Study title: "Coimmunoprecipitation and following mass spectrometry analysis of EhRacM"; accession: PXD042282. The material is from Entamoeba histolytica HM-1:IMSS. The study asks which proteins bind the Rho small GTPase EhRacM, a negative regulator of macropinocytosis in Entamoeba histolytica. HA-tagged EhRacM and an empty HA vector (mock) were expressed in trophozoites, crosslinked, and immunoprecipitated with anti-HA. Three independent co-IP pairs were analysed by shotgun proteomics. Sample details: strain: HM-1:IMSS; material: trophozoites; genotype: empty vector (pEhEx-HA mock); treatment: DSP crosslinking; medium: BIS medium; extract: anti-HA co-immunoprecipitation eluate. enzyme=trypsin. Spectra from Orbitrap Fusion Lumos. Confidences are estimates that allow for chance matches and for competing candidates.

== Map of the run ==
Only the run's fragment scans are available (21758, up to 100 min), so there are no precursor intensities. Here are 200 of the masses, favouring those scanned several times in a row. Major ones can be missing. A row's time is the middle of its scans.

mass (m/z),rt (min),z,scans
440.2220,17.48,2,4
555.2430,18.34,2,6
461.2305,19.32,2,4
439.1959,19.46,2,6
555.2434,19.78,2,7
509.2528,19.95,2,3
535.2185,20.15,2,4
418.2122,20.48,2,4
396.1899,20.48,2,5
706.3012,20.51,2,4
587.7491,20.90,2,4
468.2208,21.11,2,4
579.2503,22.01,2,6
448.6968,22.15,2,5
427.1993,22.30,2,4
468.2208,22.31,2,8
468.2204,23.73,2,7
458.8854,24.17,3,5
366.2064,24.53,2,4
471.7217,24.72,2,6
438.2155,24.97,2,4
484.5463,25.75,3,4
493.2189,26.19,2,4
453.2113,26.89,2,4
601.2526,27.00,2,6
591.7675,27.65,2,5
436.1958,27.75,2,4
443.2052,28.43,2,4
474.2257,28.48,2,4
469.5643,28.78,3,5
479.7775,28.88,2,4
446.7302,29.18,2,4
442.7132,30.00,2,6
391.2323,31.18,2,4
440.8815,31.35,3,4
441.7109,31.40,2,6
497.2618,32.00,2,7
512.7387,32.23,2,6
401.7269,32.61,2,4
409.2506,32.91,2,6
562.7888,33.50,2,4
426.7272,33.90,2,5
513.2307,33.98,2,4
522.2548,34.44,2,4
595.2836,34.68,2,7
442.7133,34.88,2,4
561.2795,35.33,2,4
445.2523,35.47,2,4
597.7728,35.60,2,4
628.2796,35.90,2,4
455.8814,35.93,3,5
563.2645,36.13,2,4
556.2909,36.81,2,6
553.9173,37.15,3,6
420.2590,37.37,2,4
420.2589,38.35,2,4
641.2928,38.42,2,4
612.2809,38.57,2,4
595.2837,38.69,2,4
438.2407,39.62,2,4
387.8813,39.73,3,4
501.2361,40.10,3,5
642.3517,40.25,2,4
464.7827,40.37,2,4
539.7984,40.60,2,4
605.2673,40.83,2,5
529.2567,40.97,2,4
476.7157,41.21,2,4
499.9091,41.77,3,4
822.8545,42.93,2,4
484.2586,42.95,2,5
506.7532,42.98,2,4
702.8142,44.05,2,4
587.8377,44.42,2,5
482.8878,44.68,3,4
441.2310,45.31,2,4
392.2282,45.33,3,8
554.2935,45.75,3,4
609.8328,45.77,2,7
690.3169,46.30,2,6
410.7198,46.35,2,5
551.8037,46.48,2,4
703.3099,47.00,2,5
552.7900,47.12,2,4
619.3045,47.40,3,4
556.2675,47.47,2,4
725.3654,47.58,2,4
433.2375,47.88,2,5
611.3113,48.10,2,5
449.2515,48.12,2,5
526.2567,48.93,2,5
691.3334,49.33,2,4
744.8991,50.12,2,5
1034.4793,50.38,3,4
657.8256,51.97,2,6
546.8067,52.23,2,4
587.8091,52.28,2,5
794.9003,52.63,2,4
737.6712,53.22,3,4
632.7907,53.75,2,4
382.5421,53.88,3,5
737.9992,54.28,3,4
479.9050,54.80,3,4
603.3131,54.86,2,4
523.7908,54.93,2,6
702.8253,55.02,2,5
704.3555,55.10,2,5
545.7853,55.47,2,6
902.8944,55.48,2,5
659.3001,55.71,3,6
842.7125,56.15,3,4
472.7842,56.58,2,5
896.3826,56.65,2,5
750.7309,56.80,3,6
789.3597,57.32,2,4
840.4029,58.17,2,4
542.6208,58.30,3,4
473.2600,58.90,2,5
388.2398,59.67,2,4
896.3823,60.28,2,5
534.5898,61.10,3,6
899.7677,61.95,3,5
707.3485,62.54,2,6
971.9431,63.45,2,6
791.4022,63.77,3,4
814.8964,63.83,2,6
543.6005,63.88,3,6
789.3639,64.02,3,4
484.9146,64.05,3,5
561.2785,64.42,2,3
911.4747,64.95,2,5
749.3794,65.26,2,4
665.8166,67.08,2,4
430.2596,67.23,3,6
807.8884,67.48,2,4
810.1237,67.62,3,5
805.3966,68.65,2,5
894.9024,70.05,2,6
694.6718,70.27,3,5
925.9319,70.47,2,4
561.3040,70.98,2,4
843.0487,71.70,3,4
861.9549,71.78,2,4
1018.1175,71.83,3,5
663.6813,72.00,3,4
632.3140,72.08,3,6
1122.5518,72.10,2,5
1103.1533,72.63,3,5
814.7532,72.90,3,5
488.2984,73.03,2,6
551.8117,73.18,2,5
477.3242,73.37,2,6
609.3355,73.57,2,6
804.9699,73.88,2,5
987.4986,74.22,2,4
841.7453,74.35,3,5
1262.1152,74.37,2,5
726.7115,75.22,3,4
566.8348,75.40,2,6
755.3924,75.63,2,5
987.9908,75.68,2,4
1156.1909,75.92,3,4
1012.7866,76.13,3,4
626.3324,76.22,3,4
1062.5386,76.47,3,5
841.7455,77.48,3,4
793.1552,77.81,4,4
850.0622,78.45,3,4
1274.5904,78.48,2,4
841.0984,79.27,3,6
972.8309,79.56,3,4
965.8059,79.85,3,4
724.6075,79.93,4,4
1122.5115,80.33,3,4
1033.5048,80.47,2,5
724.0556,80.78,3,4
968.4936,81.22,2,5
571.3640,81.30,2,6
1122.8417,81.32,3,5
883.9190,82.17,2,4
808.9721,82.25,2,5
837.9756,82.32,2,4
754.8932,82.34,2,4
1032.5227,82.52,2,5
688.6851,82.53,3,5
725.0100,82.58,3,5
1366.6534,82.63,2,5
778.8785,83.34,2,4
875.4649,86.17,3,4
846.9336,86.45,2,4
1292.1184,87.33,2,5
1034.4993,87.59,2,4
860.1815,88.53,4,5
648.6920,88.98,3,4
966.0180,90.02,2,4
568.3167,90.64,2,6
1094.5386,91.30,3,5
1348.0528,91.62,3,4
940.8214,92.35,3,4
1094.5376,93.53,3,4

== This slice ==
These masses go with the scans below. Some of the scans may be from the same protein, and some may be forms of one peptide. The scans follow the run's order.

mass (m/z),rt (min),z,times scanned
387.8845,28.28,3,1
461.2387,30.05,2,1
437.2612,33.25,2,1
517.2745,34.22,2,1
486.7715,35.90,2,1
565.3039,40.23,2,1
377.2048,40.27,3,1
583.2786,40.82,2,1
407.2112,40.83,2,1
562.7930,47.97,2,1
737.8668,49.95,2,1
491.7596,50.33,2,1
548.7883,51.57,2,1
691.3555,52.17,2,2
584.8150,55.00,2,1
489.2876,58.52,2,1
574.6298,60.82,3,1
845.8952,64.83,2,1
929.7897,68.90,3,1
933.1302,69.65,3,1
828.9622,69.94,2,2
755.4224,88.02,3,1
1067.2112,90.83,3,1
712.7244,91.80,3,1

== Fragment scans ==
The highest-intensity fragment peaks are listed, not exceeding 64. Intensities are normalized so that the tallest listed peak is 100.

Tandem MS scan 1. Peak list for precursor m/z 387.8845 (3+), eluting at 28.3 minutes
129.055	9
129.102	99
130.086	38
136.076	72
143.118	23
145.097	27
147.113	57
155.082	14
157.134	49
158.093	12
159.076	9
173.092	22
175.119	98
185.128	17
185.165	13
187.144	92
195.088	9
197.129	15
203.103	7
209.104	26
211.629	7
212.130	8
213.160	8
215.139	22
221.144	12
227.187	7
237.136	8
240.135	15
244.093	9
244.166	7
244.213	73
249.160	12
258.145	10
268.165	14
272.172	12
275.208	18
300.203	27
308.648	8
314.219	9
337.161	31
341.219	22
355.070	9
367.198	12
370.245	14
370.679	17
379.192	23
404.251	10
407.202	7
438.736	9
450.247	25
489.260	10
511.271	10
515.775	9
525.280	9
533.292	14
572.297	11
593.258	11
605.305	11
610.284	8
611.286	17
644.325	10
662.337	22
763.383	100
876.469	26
Likeliest peptide: IATLTEEEKK
Match confidence: 0.99
What each peak is: 763.38 = y6, 129.10 = y1-H2O, 147.11 = y1, 157.13 = a2, 130.09 = y1-NH3, 876.47 = y7, 662.34 = y5, 275.21 = y2, 185.13 = b2, 268.17 = b3-H2O, 533.29 = y4, 404.25 = y3, 258.15 = y4-H2O^2+, 644.33 = y5-H2O, 489.26 = y8^2+, 515.78 = y9-H2O^2+, 438.74 = y7^2+
Another precursor seems to contribute: AHQLVNEGYK, charge 3, m/z 386.87; its peaks: 209.10 = b2, 337.16 = b3, 367.20 = y3, 450.25 = b4, 610.28 = y5

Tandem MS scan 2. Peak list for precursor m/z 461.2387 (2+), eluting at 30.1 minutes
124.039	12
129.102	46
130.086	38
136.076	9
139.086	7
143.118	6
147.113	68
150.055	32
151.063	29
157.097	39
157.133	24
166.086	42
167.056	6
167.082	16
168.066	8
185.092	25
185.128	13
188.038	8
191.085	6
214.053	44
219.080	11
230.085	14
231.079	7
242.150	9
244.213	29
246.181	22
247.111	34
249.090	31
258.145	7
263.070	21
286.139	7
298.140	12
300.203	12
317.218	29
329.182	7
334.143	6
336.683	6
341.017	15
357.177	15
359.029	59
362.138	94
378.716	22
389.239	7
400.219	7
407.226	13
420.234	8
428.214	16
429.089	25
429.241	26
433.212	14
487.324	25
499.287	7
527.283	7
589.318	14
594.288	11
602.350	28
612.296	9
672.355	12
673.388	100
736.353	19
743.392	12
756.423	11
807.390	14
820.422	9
Likeliest peptide: TM(+15.99)ADGIAVK
Match confidence: 0.99
What each peak is: 673.39 = y7, 147.11 = y1, 129.10 = y1-H2O, 130.09 = y1-NH3, 249.09 = b2, 317.22 = y3, 602.35 = y6, 429.24 = prec-CH4SO^2+, 185.09 = b2-CH4SO, 487.32 = y5, 246.18 = y2, 357.18 = ADGI internal, 756.42 = y8-CH4SO, 820.42 = y8, 612.30 = b7-CH4SO, 242.15 = GIA internal, 231.08 = b2-H2O, 286.14 = DGI internal

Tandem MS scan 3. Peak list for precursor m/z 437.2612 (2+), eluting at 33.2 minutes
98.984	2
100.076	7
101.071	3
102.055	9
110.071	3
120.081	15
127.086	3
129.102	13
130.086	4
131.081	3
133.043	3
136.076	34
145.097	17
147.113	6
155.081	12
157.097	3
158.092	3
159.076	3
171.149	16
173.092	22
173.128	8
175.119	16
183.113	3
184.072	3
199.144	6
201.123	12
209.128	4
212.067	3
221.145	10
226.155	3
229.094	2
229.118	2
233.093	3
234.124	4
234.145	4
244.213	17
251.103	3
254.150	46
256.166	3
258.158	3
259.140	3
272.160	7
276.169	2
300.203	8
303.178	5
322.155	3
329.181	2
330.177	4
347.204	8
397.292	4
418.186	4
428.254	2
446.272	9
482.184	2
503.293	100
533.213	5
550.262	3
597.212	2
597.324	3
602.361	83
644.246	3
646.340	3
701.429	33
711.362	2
Likeliest peptide: ATVVGVATR
Match confidence: 0.99
What each peak is: 503.29 = y5, 602.36 = y6, 254.15 = b3-H2O, 701.43 = y7, 173.09 = b2, 145.10 = a2, 175.12 = y1, 171.15 = VV-CO internal, 129.10 = VG-CO internal, 201.12 = TV internal, 155.08 = b2-H2O, 446.27 = y4, 173.13 = TV-CO internal, 347.20 = y3, 272.16 = b3, 199.14 = VV internal, 330.18 = y3-NH3, 258.16 = y2-H2O, 259.14 = y2-NH3, 183.11 = TV-H2O internal, 158.09 = y1-NH3, 157.10 = VG internal, 256.17 = VVG internal, 428.25 = b5, 276.17 = y2, 329.18 = GVAT internal

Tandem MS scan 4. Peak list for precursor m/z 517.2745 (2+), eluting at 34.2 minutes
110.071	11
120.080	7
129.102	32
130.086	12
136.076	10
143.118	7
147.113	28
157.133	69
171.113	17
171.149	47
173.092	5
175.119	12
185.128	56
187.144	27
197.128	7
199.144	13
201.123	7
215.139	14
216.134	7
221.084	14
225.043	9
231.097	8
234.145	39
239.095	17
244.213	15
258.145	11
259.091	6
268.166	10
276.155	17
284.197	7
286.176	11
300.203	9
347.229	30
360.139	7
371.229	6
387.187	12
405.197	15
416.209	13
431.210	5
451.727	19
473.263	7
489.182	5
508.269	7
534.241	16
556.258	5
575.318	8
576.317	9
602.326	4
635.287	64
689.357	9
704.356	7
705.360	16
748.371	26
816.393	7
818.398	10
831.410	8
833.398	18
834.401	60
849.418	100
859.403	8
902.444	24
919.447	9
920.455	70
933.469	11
Compared with scan 1, this peptide measures about 128.10 Da lighter. Shared peaks include that scan's b2 and y1. Shifted by that mass: that scan's y3 to 276.16 (y2 here), y4 to 405.20 (y3 here), y5 to 534.24 (y4 here), y6 to 635.29 (y5 here), y7 to 748.37 (y6 here).
Likeliest peptide: IATLTEEEK
Match confidence: 0.99
What each peak is: 849.42 = y7, 920.46 = y8, 157.13 = a2, 635.29 = y5, 185.13 = b2, 129.10 = y1-H2O, 147.11 = y1, 187.14 = TL-CO internal, 748.37 = y6, 902.44 = y8-H2O, 451.73 = y8-H2O^2+, 276.16 = y2, 534.24 = y4, 405.20 = y3, 215.14 = TL internal, 416.21 = y7-H2O^2+, 387.19 = y3-H2O, 130.09 = y1-NH3, 286.18 = b3, 258.15 = y2-H2O, 268.17 = b3-H2O, 231.10 = TE internal, 831.41 = y7-H2O, 197.13 = TL-H2O internal, 360.14 = TEE internal, 508.27 = prec-H2O^2+, 259.09 = EE internal, 489.18 = TEEE internal, 173.09 = AT internal

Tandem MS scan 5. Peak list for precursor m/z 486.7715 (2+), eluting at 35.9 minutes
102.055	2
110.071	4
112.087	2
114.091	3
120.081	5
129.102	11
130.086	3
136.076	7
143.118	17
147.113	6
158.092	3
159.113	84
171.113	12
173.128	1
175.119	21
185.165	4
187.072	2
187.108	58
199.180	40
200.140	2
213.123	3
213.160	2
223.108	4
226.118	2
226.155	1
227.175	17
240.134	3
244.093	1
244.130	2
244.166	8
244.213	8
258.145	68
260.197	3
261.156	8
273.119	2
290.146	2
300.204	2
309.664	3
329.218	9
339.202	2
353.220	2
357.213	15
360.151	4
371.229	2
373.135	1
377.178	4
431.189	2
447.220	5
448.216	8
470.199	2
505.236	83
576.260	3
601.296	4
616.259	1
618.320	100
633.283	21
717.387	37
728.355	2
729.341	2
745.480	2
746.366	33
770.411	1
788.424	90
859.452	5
Likeliest peptide: IIIGEGENK
Match confidence: 0.99
What each peak is: 199.18 = a2, 746.37 = y7, 633.28 = y6, 227.18 = b2, 129.10 = y1-H2O, 261.16 = y2, 147.11 = y1, 859.45 = y8, 447.22 = y4, 576.26 = y5, 130.09 = y1-NH3, 729.34 = y7-NH3, 244.13 = y2-NH3, 102.06 = immonium E, 728.36 = y7-H2O, 616.26 = y6-NH3
Another precursor seems to contribute: SVAVIGASDR, charge 2, m/z 487.77; its peaks: 175.12 = y1, 187.11 = b2, 258.15 = b3, 290.15 = y2, 357.21 = b4, 377.18 = y3, 448.22 = y4, 505.24 = y5, 618.32 = y6, 717.39 = y7, 788.42 = y8

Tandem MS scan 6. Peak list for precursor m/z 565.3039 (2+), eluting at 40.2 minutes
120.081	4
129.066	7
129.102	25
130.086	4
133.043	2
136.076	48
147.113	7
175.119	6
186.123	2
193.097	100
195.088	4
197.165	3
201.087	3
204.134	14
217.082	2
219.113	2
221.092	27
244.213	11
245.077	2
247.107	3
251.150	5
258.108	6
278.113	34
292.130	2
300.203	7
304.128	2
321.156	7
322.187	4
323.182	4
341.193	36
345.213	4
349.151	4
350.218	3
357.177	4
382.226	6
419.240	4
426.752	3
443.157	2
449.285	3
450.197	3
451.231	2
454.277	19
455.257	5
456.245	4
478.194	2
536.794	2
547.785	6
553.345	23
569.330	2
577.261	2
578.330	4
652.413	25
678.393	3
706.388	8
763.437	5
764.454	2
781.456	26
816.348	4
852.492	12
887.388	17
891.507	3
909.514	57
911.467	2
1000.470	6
Likeliest peptide: GYGAEVVLHGK
Match confidence: 0.99
What each peak is: 193.10 = a2, 909.51 = y9, 136.08 = immonium Y, 341.19 = y3, 278.11 = b3, 221.09 = b2, 781.46 = y7, 652.41 = y6, 129.10 = y1-H2O, 553.35 = y5, 454.28 = y4, 204.13 = y2, 852.49 = y8, 129.07 = GA internal, 321.16 = a4, 147.11 = y1, 258.11 = GAE internal, 382.23 = y7-H2O^2+, 455.26 = y9^2+, 251.15 = LH internal, 349.15 = b4, 357.18 = GAEV internal, 323.18 = y3-H2O, 195.09 = HG internal, 130.09 = y1-NH3, 350.22 = VLH internal, 201.09 = AE internal, 426.75 = y8^2+, 450.20 = a5, 891.51 = y9-H2O, 449.29 = VVLH internal, 478.19 = b5, 186.12 = y2-H2O, 292.13 = YGA internal, 577.26 = b6, 536.79 = y10^2+

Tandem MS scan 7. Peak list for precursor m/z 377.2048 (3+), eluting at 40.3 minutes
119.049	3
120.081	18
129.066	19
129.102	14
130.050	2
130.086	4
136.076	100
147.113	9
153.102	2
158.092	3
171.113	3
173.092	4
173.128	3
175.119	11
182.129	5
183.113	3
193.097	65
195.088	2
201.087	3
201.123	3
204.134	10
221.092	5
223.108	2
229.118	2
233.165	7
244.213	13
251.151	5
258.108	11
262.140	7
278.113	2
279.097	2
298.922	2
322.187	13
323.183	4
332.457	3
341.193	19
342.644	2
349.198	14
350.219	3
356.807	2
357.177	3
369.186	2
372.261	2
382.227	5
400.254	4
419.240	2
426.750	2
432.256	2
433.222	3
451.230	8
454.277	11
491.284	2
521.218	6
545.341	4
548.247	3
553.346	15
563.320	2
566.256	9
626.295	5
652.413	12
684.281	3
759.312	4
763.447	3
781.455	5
The same neutral mass as scan 6, in a different charge state and at about the same time. Recurring here: that scan's y1, y2, y3, y4, y5, y6, y7 and y8^2+.
Likeliest peptide: GYGAEVVLHGK
Match confidence: 0.99
What each peak is: 136.08 = immonium Y, 193.10 = a2, 341.19 = y3, 129.07 = GA internal, 553.35 = y5, 129.10 = y1-H2O, 652.41 = y6, 454.28 = y4, 258.11 = GAE internal, 204.13 = y2, 147.11 = y1, 221.09 = b2, 781.46 = y7, 251.15 = LH internal, 382.23 = y7-H2O^2+, 130.09 = y1-NH3, 173.09 = AE-CO internal, 323.18 = y3-H2O, 201.09 = AE internal, 201.12 = EV-CO internal, 350.22 = VLH internal, 763.45 = y7-H2O, 357.18 = GAEV internal, 195.09 = HG internal, 278.11 = b3, 426.75 = y8^2+, 229.12 = EV internal

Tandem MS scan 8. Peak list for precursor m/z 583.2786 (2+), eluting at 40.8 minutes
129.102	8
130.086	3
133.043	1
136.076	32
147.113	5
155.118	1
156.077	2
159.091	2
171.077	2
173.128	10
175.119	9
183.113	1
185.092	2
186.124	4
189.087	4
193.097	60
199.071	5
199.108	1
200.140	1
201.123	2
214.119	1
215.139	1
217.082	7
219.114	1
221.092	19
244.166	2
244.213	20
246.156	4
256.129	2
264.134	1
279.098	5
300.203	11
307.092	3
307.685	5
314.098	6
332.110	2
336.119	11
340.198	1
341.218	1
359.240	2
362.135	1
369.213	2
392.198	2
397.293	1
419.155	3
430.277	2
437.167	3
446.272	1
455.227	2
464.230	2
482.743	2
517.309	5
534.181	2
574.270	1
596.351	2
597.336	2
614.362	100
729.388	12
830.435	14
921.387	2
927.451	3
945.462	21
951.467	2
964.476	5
Likeliest peptide: GYDTDPSAIAR
Match confidence: 0.99
What each peak is: 614.36 = y6, 193.10 = a2, 136.08 = immonium Y, 945.46 = y9, 221.09 = b2, 830.44 = y8, 729.39 = y7, 336.12 = b3, 175.12 = y1, 217.08 = DT internal, 314.10 = DTD-H2O internal, 517.31 = y5, 199.07 = DT-H2O internal, 307.69 = y6^2+, 279.10 = YD internal, 246.16 = y2, 189.09 = DT-CO internal, 927.45 = y9-H2O, 437.17 = b4, 419.16 = b4-H2O, 359.24 = y3, 597.34 = y6-NH3, 332.11 = DTD internal, 534.18 = b5-H2O, 596.35 = y6-H2O, 430.28 = y4, 185.09 = PS internal, 464.23 = y9-H2O^2+, 256.13 = PSA internal, 369.21 = PSAI internal, 574.27 = prec-H2O^2+

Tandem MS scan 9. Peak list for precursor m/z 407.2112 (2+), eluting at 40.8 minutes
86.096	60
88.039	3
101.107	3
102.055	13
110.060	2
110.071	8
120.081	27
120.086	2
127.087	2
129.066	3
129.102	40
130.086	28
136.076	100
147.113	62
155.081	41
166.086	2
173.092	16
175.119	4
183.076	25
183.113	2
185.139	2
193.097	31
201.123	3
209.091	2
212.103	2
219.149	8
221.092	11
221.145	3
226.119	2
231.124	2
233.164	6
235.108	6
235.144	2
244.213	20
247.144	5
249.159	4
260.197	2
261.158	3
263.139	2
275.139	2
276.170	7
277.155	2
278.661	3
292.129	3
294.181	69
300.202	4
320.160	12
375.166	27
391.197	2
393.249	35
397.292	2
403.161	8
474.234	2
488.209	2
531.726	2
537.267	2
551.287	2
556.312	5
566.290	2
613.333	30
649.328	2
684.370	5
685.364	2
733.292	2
Likeliest peptide: EAGYVFK
Match confidence: 0.99
What each peak is: 136.08 = immonium Y, 294.18 = y2, 147.11 = y1, 129.10 = y1-H2O, 393.25 = y3, 193.10 = GY-CO internal, 613.33 = y5, 130.09 = y1-NH3, 120.08 = immonium F, 183.08 = b2-H2O, 173.09 = a2, 102.06 = a1, 320.16 = GYV internal, 221.09 = GY internal, 219.15 = VF-CO internal, 403.16 = b4-H2O, 276.17 = y2-H2O, 684.37 = y6, 556.31 = y4, 247.14 = VF internal, 278.66 = y4^2+, 129.07 = AG internal, 292.13 = AGY internal, 101.11 = immonium K, 263.14 = YV internal, 235.14 = YV-CO internal, 391.20 = AGYV internal, 277.16 = y2-NH3

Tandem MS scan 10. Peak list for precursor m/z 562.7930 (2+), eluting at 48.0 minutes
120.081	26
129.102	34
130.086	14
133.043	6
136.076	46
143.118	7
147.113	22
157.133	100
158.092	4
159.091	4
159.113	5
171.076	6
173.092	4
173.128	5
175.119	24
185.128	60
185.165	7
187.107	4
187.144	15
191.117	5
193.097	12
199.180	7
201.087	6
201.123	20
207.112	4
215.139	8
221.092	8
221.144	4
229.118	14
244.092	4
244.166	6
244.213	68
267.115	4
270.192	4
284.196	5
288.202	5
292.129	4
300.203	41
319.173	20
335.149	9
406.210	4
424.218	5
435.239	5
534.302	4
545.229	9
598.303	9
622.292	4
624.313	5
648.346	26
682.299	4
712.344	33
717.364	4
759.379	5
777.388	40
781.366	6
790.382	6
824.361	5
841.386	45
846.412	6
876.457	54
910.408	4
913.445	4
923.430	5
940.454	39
Likeliest peptide: AIVENYM(+15.99)IR
Match confidence: 0.99
What each peak is: 157.13 = a2, 185.13 = b2, 876.46 = y7-CH4SO, 136.08 = immonium Y, 841.39 = y6, 777.39 = y6-CH4SO, 940.45 = y7, 712.34 = y5, 648.35 = y5-CH4SO, 175.12 = y1, 598.30 = y4, 284.20 = b3, 435.24 = y3, 824.36 = y6-NH3, 288.20 = y2, 923.43 = y7-NH3, 534.30 = y4-CH4SO, 270.19 = y2-H2O, 158.09 = y1-NH3

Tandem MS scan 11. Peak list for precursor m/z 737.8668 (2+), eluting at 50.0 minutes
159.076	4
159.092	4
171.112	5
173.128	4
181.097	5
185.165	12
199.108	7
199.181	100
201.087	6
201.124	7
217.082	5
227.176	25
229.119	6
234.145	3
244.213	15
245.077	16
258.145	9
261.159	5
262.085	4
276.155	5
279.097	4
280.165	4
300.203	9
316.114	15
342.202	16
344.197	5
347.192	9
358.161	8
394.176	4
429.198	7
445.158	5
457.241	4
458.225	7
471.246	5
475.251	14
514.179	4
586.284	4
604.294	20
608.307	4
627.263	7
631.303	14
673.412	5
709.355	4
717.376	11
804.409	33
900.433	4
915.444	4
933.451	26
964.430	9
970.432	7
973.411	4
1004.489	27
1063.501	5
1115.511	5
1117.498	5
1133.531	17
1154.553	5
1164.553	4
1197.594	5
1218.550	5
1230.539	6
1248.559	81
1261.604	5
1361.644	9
Likeliest peptide: IIDEAESIEQAEK
Match confidence: 0.99
What each peak is: 199.18 = a2, 1248.56 = y11, 804.41 = y7, 1004.49 = y9, 933.45 = y8, 227.18 = b2, 604.29 = y5, 1133.53 = y10, 342.20 = b3, 245.08 = DE internal, 316.11 = DEA internal, 475.25 = y4, 717.38 = y6, 347.19 = y3, 1361.64 = y12, 258.15 = y2-H2O, 358.16 = IDE internal, 429.20 = IDEA internal, 201.12 = SI internal, 458.23 = y4-NH3, 201.09 = EA internal, 229.12 = ID internal, 1230.54 = y11-H2O, 217.08 = ES internal, 445.16 = DEAE internal, 276.16 = y2, 1115.51 = y10-H2O, 471.25 = b4, 173.13 = SI-CO internal, 586.28 = y5-H2O, 457.24 = y4-H2O, 915.44 = y8-H2O

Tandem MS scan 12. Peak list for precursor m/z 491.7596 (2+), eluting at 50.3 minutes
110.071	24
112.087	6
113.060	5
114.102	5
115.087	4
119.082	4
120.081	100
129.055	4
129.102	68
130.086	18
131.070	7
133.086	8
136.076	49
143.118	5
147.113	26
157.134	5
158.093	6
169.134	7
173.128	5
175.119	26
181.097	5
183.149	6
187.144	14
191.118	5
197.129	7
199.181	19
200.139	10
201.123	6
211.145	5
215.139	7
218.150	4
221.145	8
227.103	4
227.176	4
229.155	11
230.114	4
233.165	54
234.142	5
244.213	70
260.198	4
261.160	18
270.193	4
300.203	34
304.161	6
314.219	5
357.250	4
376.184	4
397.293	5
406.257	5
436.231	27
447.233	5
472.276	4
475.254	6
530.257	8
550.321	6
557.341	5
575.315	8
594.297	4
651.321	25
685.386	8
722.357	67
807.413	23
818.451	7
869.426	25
Likeliest peptide: IFAGFNGTR
Match confidence: 0.99
What each peak is: 120.08 = immonium F, 722.36 = y7, 233.17 = a2, 175.12 = y1, 651.32 = y6, 869.43 = y8, 261.16 = b2, 158.09 = y1-NH3, 112.09 = immonium R-NH3, 447.23 = y4, 594.30 = y5

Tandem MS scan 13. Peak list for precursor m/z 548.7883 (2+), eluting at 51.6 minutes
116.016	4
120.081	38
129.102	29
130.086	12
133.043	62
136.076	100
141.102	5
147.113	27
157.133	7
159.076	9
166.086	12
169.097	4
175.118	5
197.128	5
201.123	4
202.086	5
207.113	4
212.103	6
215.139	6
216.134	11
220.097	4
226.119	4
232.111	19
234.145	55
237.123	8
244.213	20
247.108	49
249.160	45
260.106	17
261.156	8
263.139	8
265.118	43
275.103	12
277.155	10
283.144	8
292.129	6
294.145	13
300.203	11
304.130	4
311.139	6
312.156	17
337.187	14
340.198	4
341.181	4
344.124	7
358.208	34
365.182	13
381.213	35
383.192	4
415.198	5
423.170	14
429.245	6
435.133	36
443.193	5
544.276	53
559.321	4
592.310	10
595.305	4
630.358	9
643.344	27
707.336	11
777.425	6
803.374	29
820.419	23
Likeliest peptide: YIIDYAPNK
Match confidence: 0.99
What each peak is: 136.08 = immonium Y, 249.16 = a2, 358.21 = y3, 129.10 = y1-H2O, 147.11 = y1, 820.42 = y7, 130.09 = y1-NH3, 707.34 = y6, 277.16 = b2, 592.31 = y5, 261.16 = y2, 429.25 = y4, 341.18 = y3-NH3, 340.20 = y3-H2O
Another precursor seems to contribute: EYC(+57.02)VYFSK, charge 2, m/z 548.24; its peaks: 234.15 = y2, 381.21 = y3, 544.28 = y4, 643.34 = y5, 803.37 = y6

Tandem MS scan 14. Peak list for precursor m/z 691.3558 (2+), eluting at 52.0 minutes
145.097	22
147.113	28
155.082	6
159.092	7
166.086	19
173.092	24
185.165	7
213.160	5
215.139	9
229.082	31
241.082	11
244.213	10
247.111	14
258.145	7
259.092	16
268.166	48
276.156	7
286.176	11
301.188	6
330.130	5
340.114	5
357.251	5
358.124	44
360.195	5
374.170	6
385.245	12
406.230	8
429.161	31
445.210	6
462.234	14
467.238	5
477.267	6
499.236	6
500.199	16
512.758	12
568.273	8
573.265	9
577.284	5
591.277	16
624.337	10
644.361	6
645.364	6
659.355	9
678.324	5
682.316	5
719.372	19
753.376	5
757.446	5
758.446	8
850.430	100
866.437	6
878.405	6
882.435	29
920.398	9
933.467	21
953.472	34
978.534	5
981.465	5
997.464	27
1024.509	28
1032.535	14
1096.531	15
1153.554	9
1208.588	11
Likeliest peptide: ATIVM(+15.99)PEFASTAK
Match confidence: 0.99
What each peak is: 850.43 = y8, 268.17 = b3-H2O, 147.11 = y1, 997.46 = y9, 173.09 = b2, 145.10 = a2, 933.47 = y9-CH4SO, 1096.53 = y10, 1032.54 = y10-CH4SO, 385.25 = b4, 286.18 = b3, 624.34 = y6, 659.36 = prec-CH4SO^2+, 406.23 = y4, 499.24 = y9^2+, 445.21 = PEFA internal, 477.27 = y5, 155.08 = b2-H2O, 301.19 = y3-H2O, 374.17 = PEF internal, 467.24 = y9-CH4SO^2+, 357.25 = a4, 360.20 = IVM(+15.99) internal, 753.38 = y7

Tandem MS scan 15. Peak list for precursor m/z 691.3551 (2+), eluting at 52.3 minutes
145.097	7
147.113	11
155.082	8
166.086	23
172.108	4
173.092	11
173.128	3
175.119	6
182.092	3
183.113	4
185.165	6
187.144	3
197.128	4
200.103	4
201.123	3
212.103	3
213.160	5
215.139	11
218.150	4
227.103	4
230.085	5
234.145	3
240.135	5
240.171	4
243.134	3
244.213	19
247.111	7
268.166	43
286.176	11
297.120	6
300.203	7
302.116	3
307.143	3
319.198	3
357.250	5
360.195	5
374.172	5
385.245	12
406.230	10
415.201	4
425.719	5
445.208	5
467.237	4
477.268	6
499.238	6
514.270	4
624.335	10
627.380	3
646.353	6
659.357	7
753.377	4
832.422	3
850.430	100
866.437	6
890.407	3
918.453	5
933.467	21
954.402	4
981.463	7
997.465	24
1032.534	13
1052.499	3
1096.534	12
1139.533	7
Same precursor as scan 14 and at about the same time. Recurring here: that scan's y4, y5, y6, y7, y8, y9, y9^2+ and y10.
Likeliest peptide: ATIVM(+15.99)PEFASTAK
Match confidence: 0.99
What each peak is: 850.43 = y8, 268.17 = b3-H2O, 997.47 = y9, 933.47 = y9-CH4SO, 1032.53 = y10-CH4SO, 385.25 = b4, 1096.53 = y10, 215.14 = TI internal, 147.11 = y1, 173.09 = b2, 286.18 = b3, 624.34 = y6, 406.23 = y4, 155.08 = b2-H2O, 247.11 = VM(+15.99) internal, 659.36 = prec-CH4SO^2+, 145.10 = a2, 477.27 = y5, 185.17 = IV-CO internal, 499.24 = y9^2+, 357.25 = a4, 374.17 = PEF internal, 360.20 = IVM(+15.99) internal, 445.21 = PEFA internal, 425.72 = y8^2+, 213.16 = IV internal, 218.15 = y2, 227.10 = PE internal, 753.38 = y7, 467.24 = y9-CH4SO^2+, 197.13 = TI-H2O internal, 514.27 = b5-H2O, 187.14 = TI-CO internal, 832.42 = y8-H2O, 201.12 = y2-NH3, 319.20 = y3

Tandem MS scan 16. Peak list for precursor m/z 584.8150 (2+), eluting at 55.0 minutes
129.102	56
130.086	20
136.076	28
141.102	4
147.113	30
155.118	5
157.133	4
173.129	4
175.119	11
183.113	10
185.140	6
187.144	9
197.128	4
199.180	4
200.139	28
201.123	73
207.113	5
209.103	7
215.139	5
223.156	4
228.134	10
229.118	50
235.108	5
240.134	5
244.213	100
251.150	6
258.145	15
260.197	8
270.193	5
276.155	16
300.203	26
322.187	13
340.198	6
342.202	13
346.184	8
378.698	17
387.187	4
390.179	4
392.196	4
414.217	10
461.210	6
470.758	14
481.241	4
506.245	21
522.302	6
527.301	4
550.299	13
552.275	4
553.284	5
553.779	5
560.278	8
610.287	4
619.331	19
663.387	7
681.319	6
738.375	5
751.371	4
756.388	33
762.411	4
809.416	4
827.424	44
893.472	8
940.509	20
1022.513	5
Likeliest peptide: DLLAHITEEK
Match confidence: 0.99
What each peak is: 201.12 = a2, 129.10 = y1-H2O, 229.12 = b2, 827.42 = y7, 756.39 = y6, 147.11 = y1, 506.25 = y4, 940.51 = y8, 130.09 = y1-NH3, 619.33 = y5, 378.70 = y6^2+, 276.16 = y2, 258.15 = y2-H2O, 470.76 = y8^2+, 342.20 = b3, 322.19 = LAH internal, 550.30 = b5, 414.22 = y7^2+, 187.14 = IT-CO internal, 893.47 = b8, 663.39 = b6, 209.10 = AH internal, 251.15 = HI internal, 522.30 = a5, 738.38 = y6-H2O, 215.14 = IT internal, 1022.51 = b9, 223.16 = HI-CO internal, 809.42 = y7-H2O, 481.24 = HITE internal, 197.13 = IT-H2O internal, 527.30 = y9^2+, 387.19 = y3-H2O

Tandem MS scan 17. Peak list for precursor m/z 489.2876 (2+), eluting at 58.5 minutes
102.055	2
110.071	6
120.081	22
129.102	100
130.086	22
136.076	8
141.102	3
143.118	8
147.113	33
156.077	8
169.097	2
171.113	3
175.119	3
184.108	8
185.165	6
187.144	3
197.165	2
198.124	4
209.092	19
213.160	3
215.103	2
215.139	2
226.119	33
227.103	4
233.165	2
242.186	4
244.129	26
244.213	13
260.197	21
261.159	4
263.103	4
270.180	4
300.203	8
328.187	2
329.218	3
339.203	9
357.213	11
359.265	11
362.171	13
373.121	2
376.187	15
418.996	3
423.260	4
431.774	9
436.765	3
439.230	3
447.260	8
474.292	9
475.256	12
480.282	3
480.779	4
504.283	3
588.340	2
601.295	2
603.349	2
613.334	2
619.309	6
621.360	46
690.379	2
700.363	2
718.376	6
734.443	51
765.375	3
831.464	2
Likeliest peptide: DKIFDVLK
Match confidence: 0.99
What each peak is: 129.10 = y1-H2O, 734.44 = y6, 621.36 = y5, 147.11 = y1, 226.12 = b2-H2O, 244.13 = b2, 120.08 = immonium F, 130.09 = y1-NH3, 260.20 = y2, 376.19 = IFD internal, 362.17 = FDV internal, 475.26 = IFDV internal, 359.27 = y3, 357.21 = b3, 474.29 = y4, 339.20 = b3-H2O, 431.77 = y7^2+, 619.31 = b5, 718.38 = b6, 185.17 = VL-CO internal, 227.10 = b2-NH3, 480.78 = prec-NH3^2+, 423.26 = y7-NH3^2+, 263.10 = FD internal, 261.16 = IF internal, 242.19 = y2-H2O, 329.22 = a3, 504.28 = b4, 480.28 = prec-H2O^2+, 213.16 = VL internal, 328.19 = DVL internal, 603.35 = y5-H2O, 233.17 = IF-CO internal, 601.30 = b5-H2O, 215.10 = DV internal, 831.46 = b7, 690.38 = a6, 700.36 = b6-H2O

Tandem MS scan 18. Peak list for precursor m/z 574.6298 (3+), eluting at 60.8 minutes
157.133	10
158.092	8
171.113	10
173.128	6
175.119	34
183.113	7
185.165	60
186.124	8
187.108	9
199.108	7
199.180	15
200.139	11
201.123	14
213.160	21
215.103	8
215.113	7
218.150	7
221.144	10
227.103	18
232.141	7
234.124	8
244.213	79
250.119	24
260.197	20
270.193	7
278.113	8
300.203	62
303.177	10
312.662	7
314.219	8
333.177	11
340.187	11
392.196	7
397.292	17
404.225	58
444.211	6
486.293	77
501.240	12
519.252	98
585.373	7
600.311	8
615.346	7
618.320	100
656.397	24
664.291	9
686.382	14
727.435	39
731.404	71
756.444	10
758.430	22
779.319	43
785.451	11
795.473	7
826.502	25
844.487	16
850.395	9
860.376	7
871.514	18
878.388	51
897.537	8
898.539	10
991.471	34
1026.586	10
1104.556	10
Likeliest peptide: AKEDGYDVLLVDTAGR
Match confidence: 0.99
What each peak is: 618.32 = y6, 519.25 = y5, 731.40 = y7, 185.17 = VL-CO internal, 404.23 = y4, 878.39 = b8, 779.32 = b7, 991.47 = b9, 175.12 = y1, 213.16 = VL internal, 844.49 = y8, 200.14 = b2, 1104.56 = b10, 303.18 = y3, 664.29 = b6, 187.11 = DV-CO internal, 850.40 = a8, 158.09 = y1-NH3, 215.10 = DV internal, 600.31 = y6-H2O, 183.11 = b2-NH3, 232.14 = y2, 860.38 = b8-H2O, 215.11 = y2-NH3, 444.21 = b4

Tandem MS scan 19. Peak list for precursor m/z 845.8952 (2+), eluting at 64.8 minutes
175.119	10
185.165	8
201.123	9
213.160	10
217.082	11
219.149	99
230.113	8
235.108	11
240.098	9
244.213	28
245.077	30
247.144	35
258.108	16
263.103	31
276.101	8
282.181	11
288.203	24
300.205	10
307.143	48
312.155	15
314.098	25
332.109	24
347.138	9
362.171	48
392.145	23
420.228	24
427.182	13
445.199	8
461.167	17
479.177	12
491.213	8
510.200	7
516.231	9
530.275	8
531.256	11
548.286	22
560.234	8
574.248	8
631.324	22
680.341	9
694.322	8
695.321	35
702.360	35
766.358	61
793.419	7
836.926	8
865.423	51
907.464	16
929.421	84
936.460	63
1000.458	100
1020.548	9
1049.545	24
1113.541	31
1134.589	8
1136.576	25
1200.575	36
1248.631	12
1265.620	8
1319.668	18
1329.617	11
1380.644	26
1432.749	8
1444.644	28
Likeliest peptide: VFDESLAYAM(+15.99)QLC(+57.02)K
Match confidence: 0.99
What each peak is: 1000.46 = y8, 219.15 = a2, 929.42 = y7, 936.46 = y8-CH4SO, 766.36 = y6, 865.42 = y7-CH4SO, 307.14 = y2, 362.17 = b3, 1200.58 = y10, 702.36 = y6-CH4SO, 695.32 = y5, 247.14 = b2, 263.10 = FD internal, 1113.54 = y9, 245.08 = DE internal, 1444.64 = y12, 1380.64 = y12-CH4SO, 1136.58 = y10-CH4SO, 314.10 = DES-H2O internal, 420.23 = y3, 1049.55 = y9-CH4SO, 332.11 = DES internal, 392.15 = FDE internal, 631.32 = y5-CH4SO, 548.29 = y4, 479.18 = FDES internal, 531.26 = y4-NH3, 235.11 = AY internal, 1329.62 = y11, 217.08 = ES internal, 201.12 = SL internal, 347.14 = AM(+15.99)Q internal, 1265.62 = y11-CH4SO, 560.23 = b5-H2O, 491.21 = b4, 530.28 = y4-H2O, 276.10 = M(+15.99)Q internal, 510.20 = YAM(+15.99)Q internal

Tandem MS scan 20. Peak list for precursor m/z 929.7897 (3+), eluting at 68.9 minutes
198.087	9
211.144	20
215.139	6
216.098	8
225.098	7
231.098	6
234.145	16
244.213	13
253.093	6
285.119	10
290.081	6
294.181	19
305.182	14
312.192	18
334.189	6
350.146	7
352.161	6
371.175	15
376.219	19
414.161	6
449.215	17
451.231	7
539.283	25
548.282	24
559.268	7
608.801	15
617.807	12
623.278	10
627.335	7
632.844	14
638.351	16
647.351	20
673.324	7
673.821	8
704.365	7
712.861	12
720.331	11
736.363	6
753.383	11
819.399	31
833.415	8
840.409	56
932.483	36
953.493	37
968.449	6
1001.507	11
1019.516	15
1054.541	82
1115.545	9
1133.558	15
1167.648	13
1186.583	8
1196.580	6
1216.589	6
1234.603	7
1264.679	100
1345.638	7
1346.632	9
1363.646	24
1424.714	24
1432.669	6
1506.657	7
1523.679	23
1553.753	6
Likeliest peptide: VPHDVVGDISNTEC(+57.02)PITISDVYAASK
Match confidence: 0.99
What each peak is: 1264.68 = y12, 1054.54 = y10, 840.41 = y8, 953.49 = y9, 932.48 = b9, 819.40 = b8, 539.28 = y5, 1363.65 = b13, 1424.71 = y13, 548.28 = b5, 1523.68 = b14, 647.35 = b6, 211.14 = PI internal, 376.22 = y4, 294.18 = PIT-H2O internal, 312.19 = PIT internal, 449.22 = b4, 234.15 = y2, 638.35 = y6, 608.80 = b12-H2O^2+, 1019.52 = b10, 371.18 = C(+57.02)PI internal, 1133.56 = b11, 632.84 = y12^2+, 305.18 = y3, 712.86 = y13^2+, 617.81 = b12^2+, 1001.51 = b10-H2O, 753.38 = y7, 1115.55 = b11-H2O, 1346.63 = b13-NH3, 198.09 = NT-H2O internal, 673.82 = b13-NH3^2+, 216.10 = NT internal, 225.10 = HD-CO internal, 1506.66 = b14-NH3, 673.32 = b13-H2O^2+, 1234.60 = b12, 1345.64 = b13-H2O, 451.23 = HDVV internal, 627.34 = PITISD internal, 350.15 = PHD internal, 1553.75 = y14, 352.16 = HDV internal, 290.08 = EC(+57.02) internal, 253.09 = HD internal, 1216.59 = b12-H2O, 334.19 = b3, 215.14 = IT internal, 231.10 = TE internal

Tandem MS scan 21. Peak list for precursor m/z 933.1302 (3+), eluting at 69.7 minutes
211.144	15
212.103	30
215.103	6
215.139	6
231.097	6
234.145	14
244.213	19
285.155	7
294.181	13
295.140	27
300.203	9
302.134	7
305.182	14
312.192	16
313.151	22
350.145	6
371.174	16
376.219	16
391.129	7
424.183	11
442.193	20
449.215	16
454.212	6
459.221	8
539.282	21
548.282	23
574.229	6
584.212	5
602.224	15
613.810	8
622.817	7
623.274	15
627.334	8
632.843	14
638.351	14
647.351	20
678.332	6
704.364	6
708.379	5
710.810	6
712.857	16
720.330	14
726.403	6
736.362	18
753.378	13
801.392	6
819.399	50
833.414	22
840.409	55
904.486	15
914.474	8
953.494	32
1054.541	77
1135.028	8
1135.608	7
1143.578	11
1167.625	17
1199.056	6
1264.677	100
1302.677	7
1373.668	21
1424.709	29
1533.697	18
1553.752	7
Likeliest peptide: VPHDVVGDIPNTEC(+57.02)PITISDVYAASK
Match confidence: 0.99
What each peak is: 1264.68 = y12, 1054.54 = y10, 840.41 = y8, 819.40 = b8, 953.49 = y9, 212.10 = PN internal, 1424.71 = y13, 295.14 = PNT-H2O internal, 548.28 = b5, 313.15 = PNT internal, 1373.67 = b13, 539.28 = y5, 442.19 = PNTE internal, 647.35 = b6, 1533.70 = b14, 1167.63 = y11, 449.22 = b4, 712.86 = y13^2+, 312.19 = PIT internal, 371.17 = C(+57.02)PI internal, 376.22 = y4, 211.14 = IP internal, 602.22 = PNTEC(+57.02) internal, 638.35 = y6, 632.84 = y12^2+, 234.15 = y2, 305.18 = y3, 753.38 = y7, 294.18 = PIT-H2O internal, 1143.58 = b11, 627.33 = PITISD internal, 613.81 = b12-H2O^2+, 914.47 = b9-H2O, 622.82 = b12^2+, 391.13 = TEC(+57.02) internal, 1553.75 = y14, 302.13 = SDV internal, 350.15 = PHD internal, 215.14 = IT internal, 801.39 = b8-H2O, 231.10 = TE internal, 678.33 = b13-H2O^2+, 215.10 = DV internal

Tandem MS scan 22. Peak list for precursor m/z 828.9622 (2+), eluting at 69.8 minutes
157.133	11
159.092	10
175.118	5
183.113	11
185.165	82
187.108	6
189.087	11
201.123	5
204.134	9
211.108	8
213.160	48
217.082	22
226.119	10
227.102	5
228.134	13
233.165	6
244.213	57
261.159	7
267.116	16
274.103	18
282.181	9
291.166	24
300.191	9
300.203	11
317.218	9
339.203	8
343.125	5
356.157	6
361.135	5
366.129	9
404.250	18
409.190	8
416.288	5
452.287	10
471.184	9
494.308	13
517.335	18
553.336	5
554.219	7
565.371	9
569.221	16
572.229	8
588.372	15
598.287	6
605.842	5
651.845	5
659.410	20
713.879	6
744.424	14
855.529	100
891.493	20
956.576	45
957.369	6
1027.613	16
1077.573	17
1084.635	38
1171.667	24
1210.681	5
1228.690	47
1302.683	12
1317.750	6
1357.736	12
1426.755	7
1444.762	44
Likeliest peptide: IVSEGSGATPVAALLSGK
Match confidence: 0.99
What each peak is: 855.53 = y9, 185.17 = a2, 213.16 = b2, 1228.69 = y14, 956.58 = y10, 1444.76 = y16, 1084.64 = y12, 1171.67 = y13, 291.17 = y3, 217.08 = SE internal, 659.41 = y7, 404.25 = y4, 274.10 = SEG internal, 517.34 = y5, 1027.61 = y11, 588.37 = y6, 1357.74 = y15, 183.11 = LS-H2O internal, 189.09 = SE-CO internal, 452.29 = PVAAL internal, 204.13 = y2, 282.18 = b3-H2O, 300.19 = b3, 565.37 = PVAALL internal, 339.20 = PVAA internal, 1426.76 = y16-H2O, 187.11 = y2-NH3, 713.88 = y16-H2O^2+, 605.84 = y14-H2O^2+, 1210.68 = y14-H2O, 201.12 = LS internal, 361.14 = SEGS internal

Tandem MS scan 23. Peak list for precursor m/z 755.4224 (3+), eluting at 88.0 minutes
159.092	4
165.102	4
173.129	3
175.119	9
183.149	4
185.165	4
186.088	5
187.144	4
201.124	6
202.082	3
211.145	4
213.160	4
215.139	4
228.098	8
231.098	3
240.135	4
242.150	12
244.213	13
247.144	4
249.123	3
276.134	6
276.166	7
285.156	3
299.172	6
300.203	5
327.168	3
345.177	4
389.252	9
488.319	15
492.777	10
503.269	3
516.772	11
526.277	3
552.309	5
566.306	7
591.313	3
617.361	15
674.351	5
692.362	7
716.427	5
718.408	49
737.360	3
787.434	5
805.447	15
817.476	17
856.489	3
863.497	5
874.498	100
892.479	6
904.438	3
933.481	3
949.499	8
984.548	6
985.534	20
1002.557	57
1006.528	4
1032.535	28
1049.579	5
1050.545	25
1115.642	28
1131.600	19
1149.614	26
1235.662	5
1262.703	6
Likeliest peptide: KVDTFTLSGTVIQGVTEVLTR
Match confidence: 0.99
What each peak is: 874.50 = y8, 1002.56 = y9, 718.41 = y6, 1115.64 = y10, 1032.54 = b10-H2O, 1149.61 = b11, 1050.55 = b10, 985.53 = y9-NH3, 1131.60 = b11-H2O, 817.48 = y7, 617.36 = y5, 488.32 = y4, 805.45 = b7, 242.15 = IQ internal, 516.77 = b10-H2O^2+, 492.78 = y9-H2O^2+, 389.25 = y3, 175.12 = y1, 949.50 = b9, 692.36 = b6, 566.31 = b11-H2O^2+, 276.17 = y2, 1262.70 = b12, 892.48 = b8, 984.55 = y9-H2O, 299.17 = IQG internal, 201.12 = LS internal, 787.43 = b7-H2O, 674.35 = b6-H2O, 186.09 = QG internal, 187.14 = TL-CO internal, 215.14 = TL internal, 185.17 = VI-CO internal, 211.15 = b2-NH3, 213.16 = VI internal, 345.18 = SGTV internal, 231.10 = TE internal, 173.13 = LS-CO internal, 249.12 = TF internal, 285.16 = QGV internal, 591.31 = b5, 856.49 = y8-H2O

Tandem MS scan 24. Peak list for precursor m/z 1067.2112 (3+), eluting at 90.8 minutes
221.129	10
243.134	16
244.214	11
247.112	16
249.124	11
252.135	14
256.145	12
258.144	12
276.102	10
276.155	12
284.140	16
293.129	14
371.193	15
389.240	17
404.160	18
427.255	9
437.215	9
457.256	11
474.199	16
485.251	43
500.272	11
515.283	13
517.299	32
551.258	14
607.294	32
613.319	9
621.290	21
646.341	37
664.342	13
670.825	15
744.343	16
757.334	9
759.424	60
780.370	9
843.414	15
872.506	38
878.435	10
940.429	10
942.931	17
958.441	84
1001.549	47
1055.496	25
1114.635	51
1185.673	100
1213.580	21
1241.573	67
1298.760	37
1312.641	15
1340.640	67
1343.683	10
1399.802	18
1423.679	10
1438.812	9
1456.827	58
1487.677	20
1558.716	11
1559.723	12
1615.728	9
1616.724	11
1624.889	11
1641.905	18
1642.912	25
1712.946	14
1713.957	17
Likeliest peptide: TFVHPFNDPWVM(+15.99)AGQGTIALEILEQLEK
Match confidence: 0.99
What each peak is: 1185.67 = y10, 958.44 = b8, 1340.64 = b11, 1241.57 = b10, 759.42 = y6, 1456.83 = y13, 1114.64 = y9, 1001.55 = y8, 485.25 = b4, 872.51 = y7, 646.34 = y5, 1298.76 = y11, 517.30 = y4, 1642.91 = y15 M+1, 1055.50 = b9, 621.29 = b10^2+, 1213.58 = a10, 1487.68 = b12, 1641.91 = y15, 404.16 = M(+15.99)AGQ internal, 1399.80 = y12, 389.24 = y3, 1713.96 = y16 M+1, 942.93 = b17-NH3^2+, 744.34 = b12^2+, 247.11 = VM(+15.99) internal, 243.13 = LE internal, 474.20 = PFND internal, 284.14 = PW internal, 843.41 = b7, 1312.64 = a11, 670.83 = b11^2+, 371.19 = LEQ internal, 1712.95 = y16, 1559.72 = b13 M+1, 276.16 = y2, 256.15 = PW-CO internal, 258.14 = y2-H2O, 1558.72 = b13, 249.12 = b2, 1616.72 = b14 M+1, 500.27 = y4-NH3, 457.26 = a4, 1624.89 = y15-NH3, 940.43 = b8-H2O, 276.10 = M(+15.99)AG internal, 221.13 = a2, 1423.68 = b12-CH4SO, 1615.73 = b14, 1438.81 = y13-H2O, 427.26 = IALE internal, 757.33 = PFNDPW internal

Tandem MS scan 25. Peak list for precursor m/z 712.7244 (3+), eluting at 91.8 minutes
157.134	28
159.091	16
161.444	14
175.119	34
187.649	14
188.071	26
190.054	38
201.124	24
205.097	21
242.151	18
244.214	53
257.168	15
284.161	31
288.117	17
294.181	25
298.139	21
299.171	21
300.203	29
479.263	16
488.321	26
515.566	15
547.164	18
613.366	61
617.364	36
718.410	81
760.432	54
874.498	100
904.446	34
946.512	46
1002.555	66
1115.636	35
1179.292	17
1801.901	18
Relative to scan 23, the neutral mass is about 128.09 Da lighter. Recurring here: that scan's y1, y4, y5, y6, y8, y9 and y10.
Likeliest peptide: VDTFTLSGTVIQGVTEVLTR
Match confidence: 0.90
What each peak is: 874.50 = y8, 718.41 = y6, 1002.56 = y9, 617.36 = y5, 1115.64 = y10, 904.45 = b9-H2O, 175.12 = y1, 488.32 = y4, 201.12 = LS internal, 298.14 = b3-H2O, 299.17 = IQG internal, 242.15 = IQ internal

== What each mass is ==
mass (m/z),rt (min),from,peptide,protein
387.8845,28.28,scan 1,IATLTEEEKK,"Threonine dehydratase, putative (B1N2N4)"
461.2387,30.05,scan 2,TM(+15.99)ADGIAVK,"Threonine dehydratase, putative (B1N2N4)"
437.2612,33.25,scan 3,ATVVGVATR,"Threonine dehydratase, putative (B1N2N4)"
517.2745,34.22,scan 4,IATLTEEEK,"Threonine dehydratase, putative (B1N2N4)"
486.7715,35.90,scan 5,IIIGEGENK,"Signal recognition particle receptor alpha subunit, putative (C4M3Y9)"
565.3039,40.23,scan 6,GYGAEVVLHGK,"Threonine dehydratase, putative (B1N2N4)"
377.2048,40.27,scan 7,GYGAEVVLHGK,"Threonine dehydratase, putative (B1N2N4)"
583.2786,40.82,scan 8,GYDTDPSAIAR,"Signal recognition particle receptor alpha subunit, putative (C4M3Y9)"
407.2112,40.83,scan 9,EAGYVFK,"Threonine dehydratase, putative (B1N2N4)"
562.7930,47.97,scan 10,AIVENYM(+15.99)IR,"Signal recognition particle receptor alpha subunit, putative (C4M3Y9)"
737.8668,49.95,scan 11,IIDEAESIEQAEK,"Signal recognition particle receptor alpha subunit, putative (C4M3Y9)"
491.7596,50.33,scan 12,IFAGFNGTR,"Signal recognition particle receptor alpha subunit, putative (C4M3Y9)"
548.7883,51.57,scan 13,YIIDYAPNK,"Signal recognition particle receptor alpha subunit, putative (C4M3Y9)"
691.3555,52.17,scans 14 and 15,ATIVM(+15.99)PEFASTAK,"Threonine dehydratase, putative (B1N2N4)"
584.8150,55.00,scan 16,DLLAHITEEK,"Threonine dehydratase, putative (B1N2N4)"
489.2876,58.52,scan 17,DKIFDVLK,"Threonine dehydratase, putative (B1N2N4)"
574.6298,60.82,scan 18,AKEDGYDVLLVDTAGR,"Signal recognition particle receptor alpha subunit, putative (C4M3Y9)"
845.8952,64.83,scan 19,VFDESLAYAM(+15.99)QLC(+57.02)K,"Threonine dehydratase, putative (B1N2N4)"
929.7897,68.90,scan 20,VPHDVVGDISNTEC(+57.02)PITISDVYAASK,"Threonine dehydratase, putative (B1N2N4)"
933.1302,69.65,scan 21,VPHDVVGDIPNTEC(+57.02)PITISDVYAASK,"a variant or close relative of Threonine dehydratase, putative (B1N2N4)"
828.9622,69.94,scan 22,IVSEGSGATPVAALLSGK,"Threonine dehydratase, putative (B1N2N4)"
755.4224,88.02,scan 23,KVDTFTLSGTVIQGVTEVLTR,"Signal recognition particle receptor alpha subunit, putative (C4M3Y9)"
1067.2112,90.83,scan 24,TFVHPFNDPWVM(+15.99)AGQGTIALEILEQLEK,"Threonine dehydratase, putative (B1N2N4)"
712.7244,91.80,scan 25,VDTFTLSGTVIQGVTEVLTR,"Signal recognition particle receptor alpha subunit, putative (C4M3Y9)"

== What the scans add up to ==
- Scans 1, 2, 3, 4, 6, 7, 9, 14, 15, 16, 17, 19, 20, 21, 22 and 24: 14 peptides of Threonine dehydratase, putative (EHI_092390, B1N2N4) or of its close relatives.
- Scans 5, 8, 10, 11, 12, 13, 18, 23 and 25: 9 peptides of Signal recognition particle receptor alpha subunit, putative (EHI_200840, C4M3Y9). These scans cover residues 45-53, 157-165, 188-209, 239-259, 344-354, 360-375 and 420-428 of its 488 residues.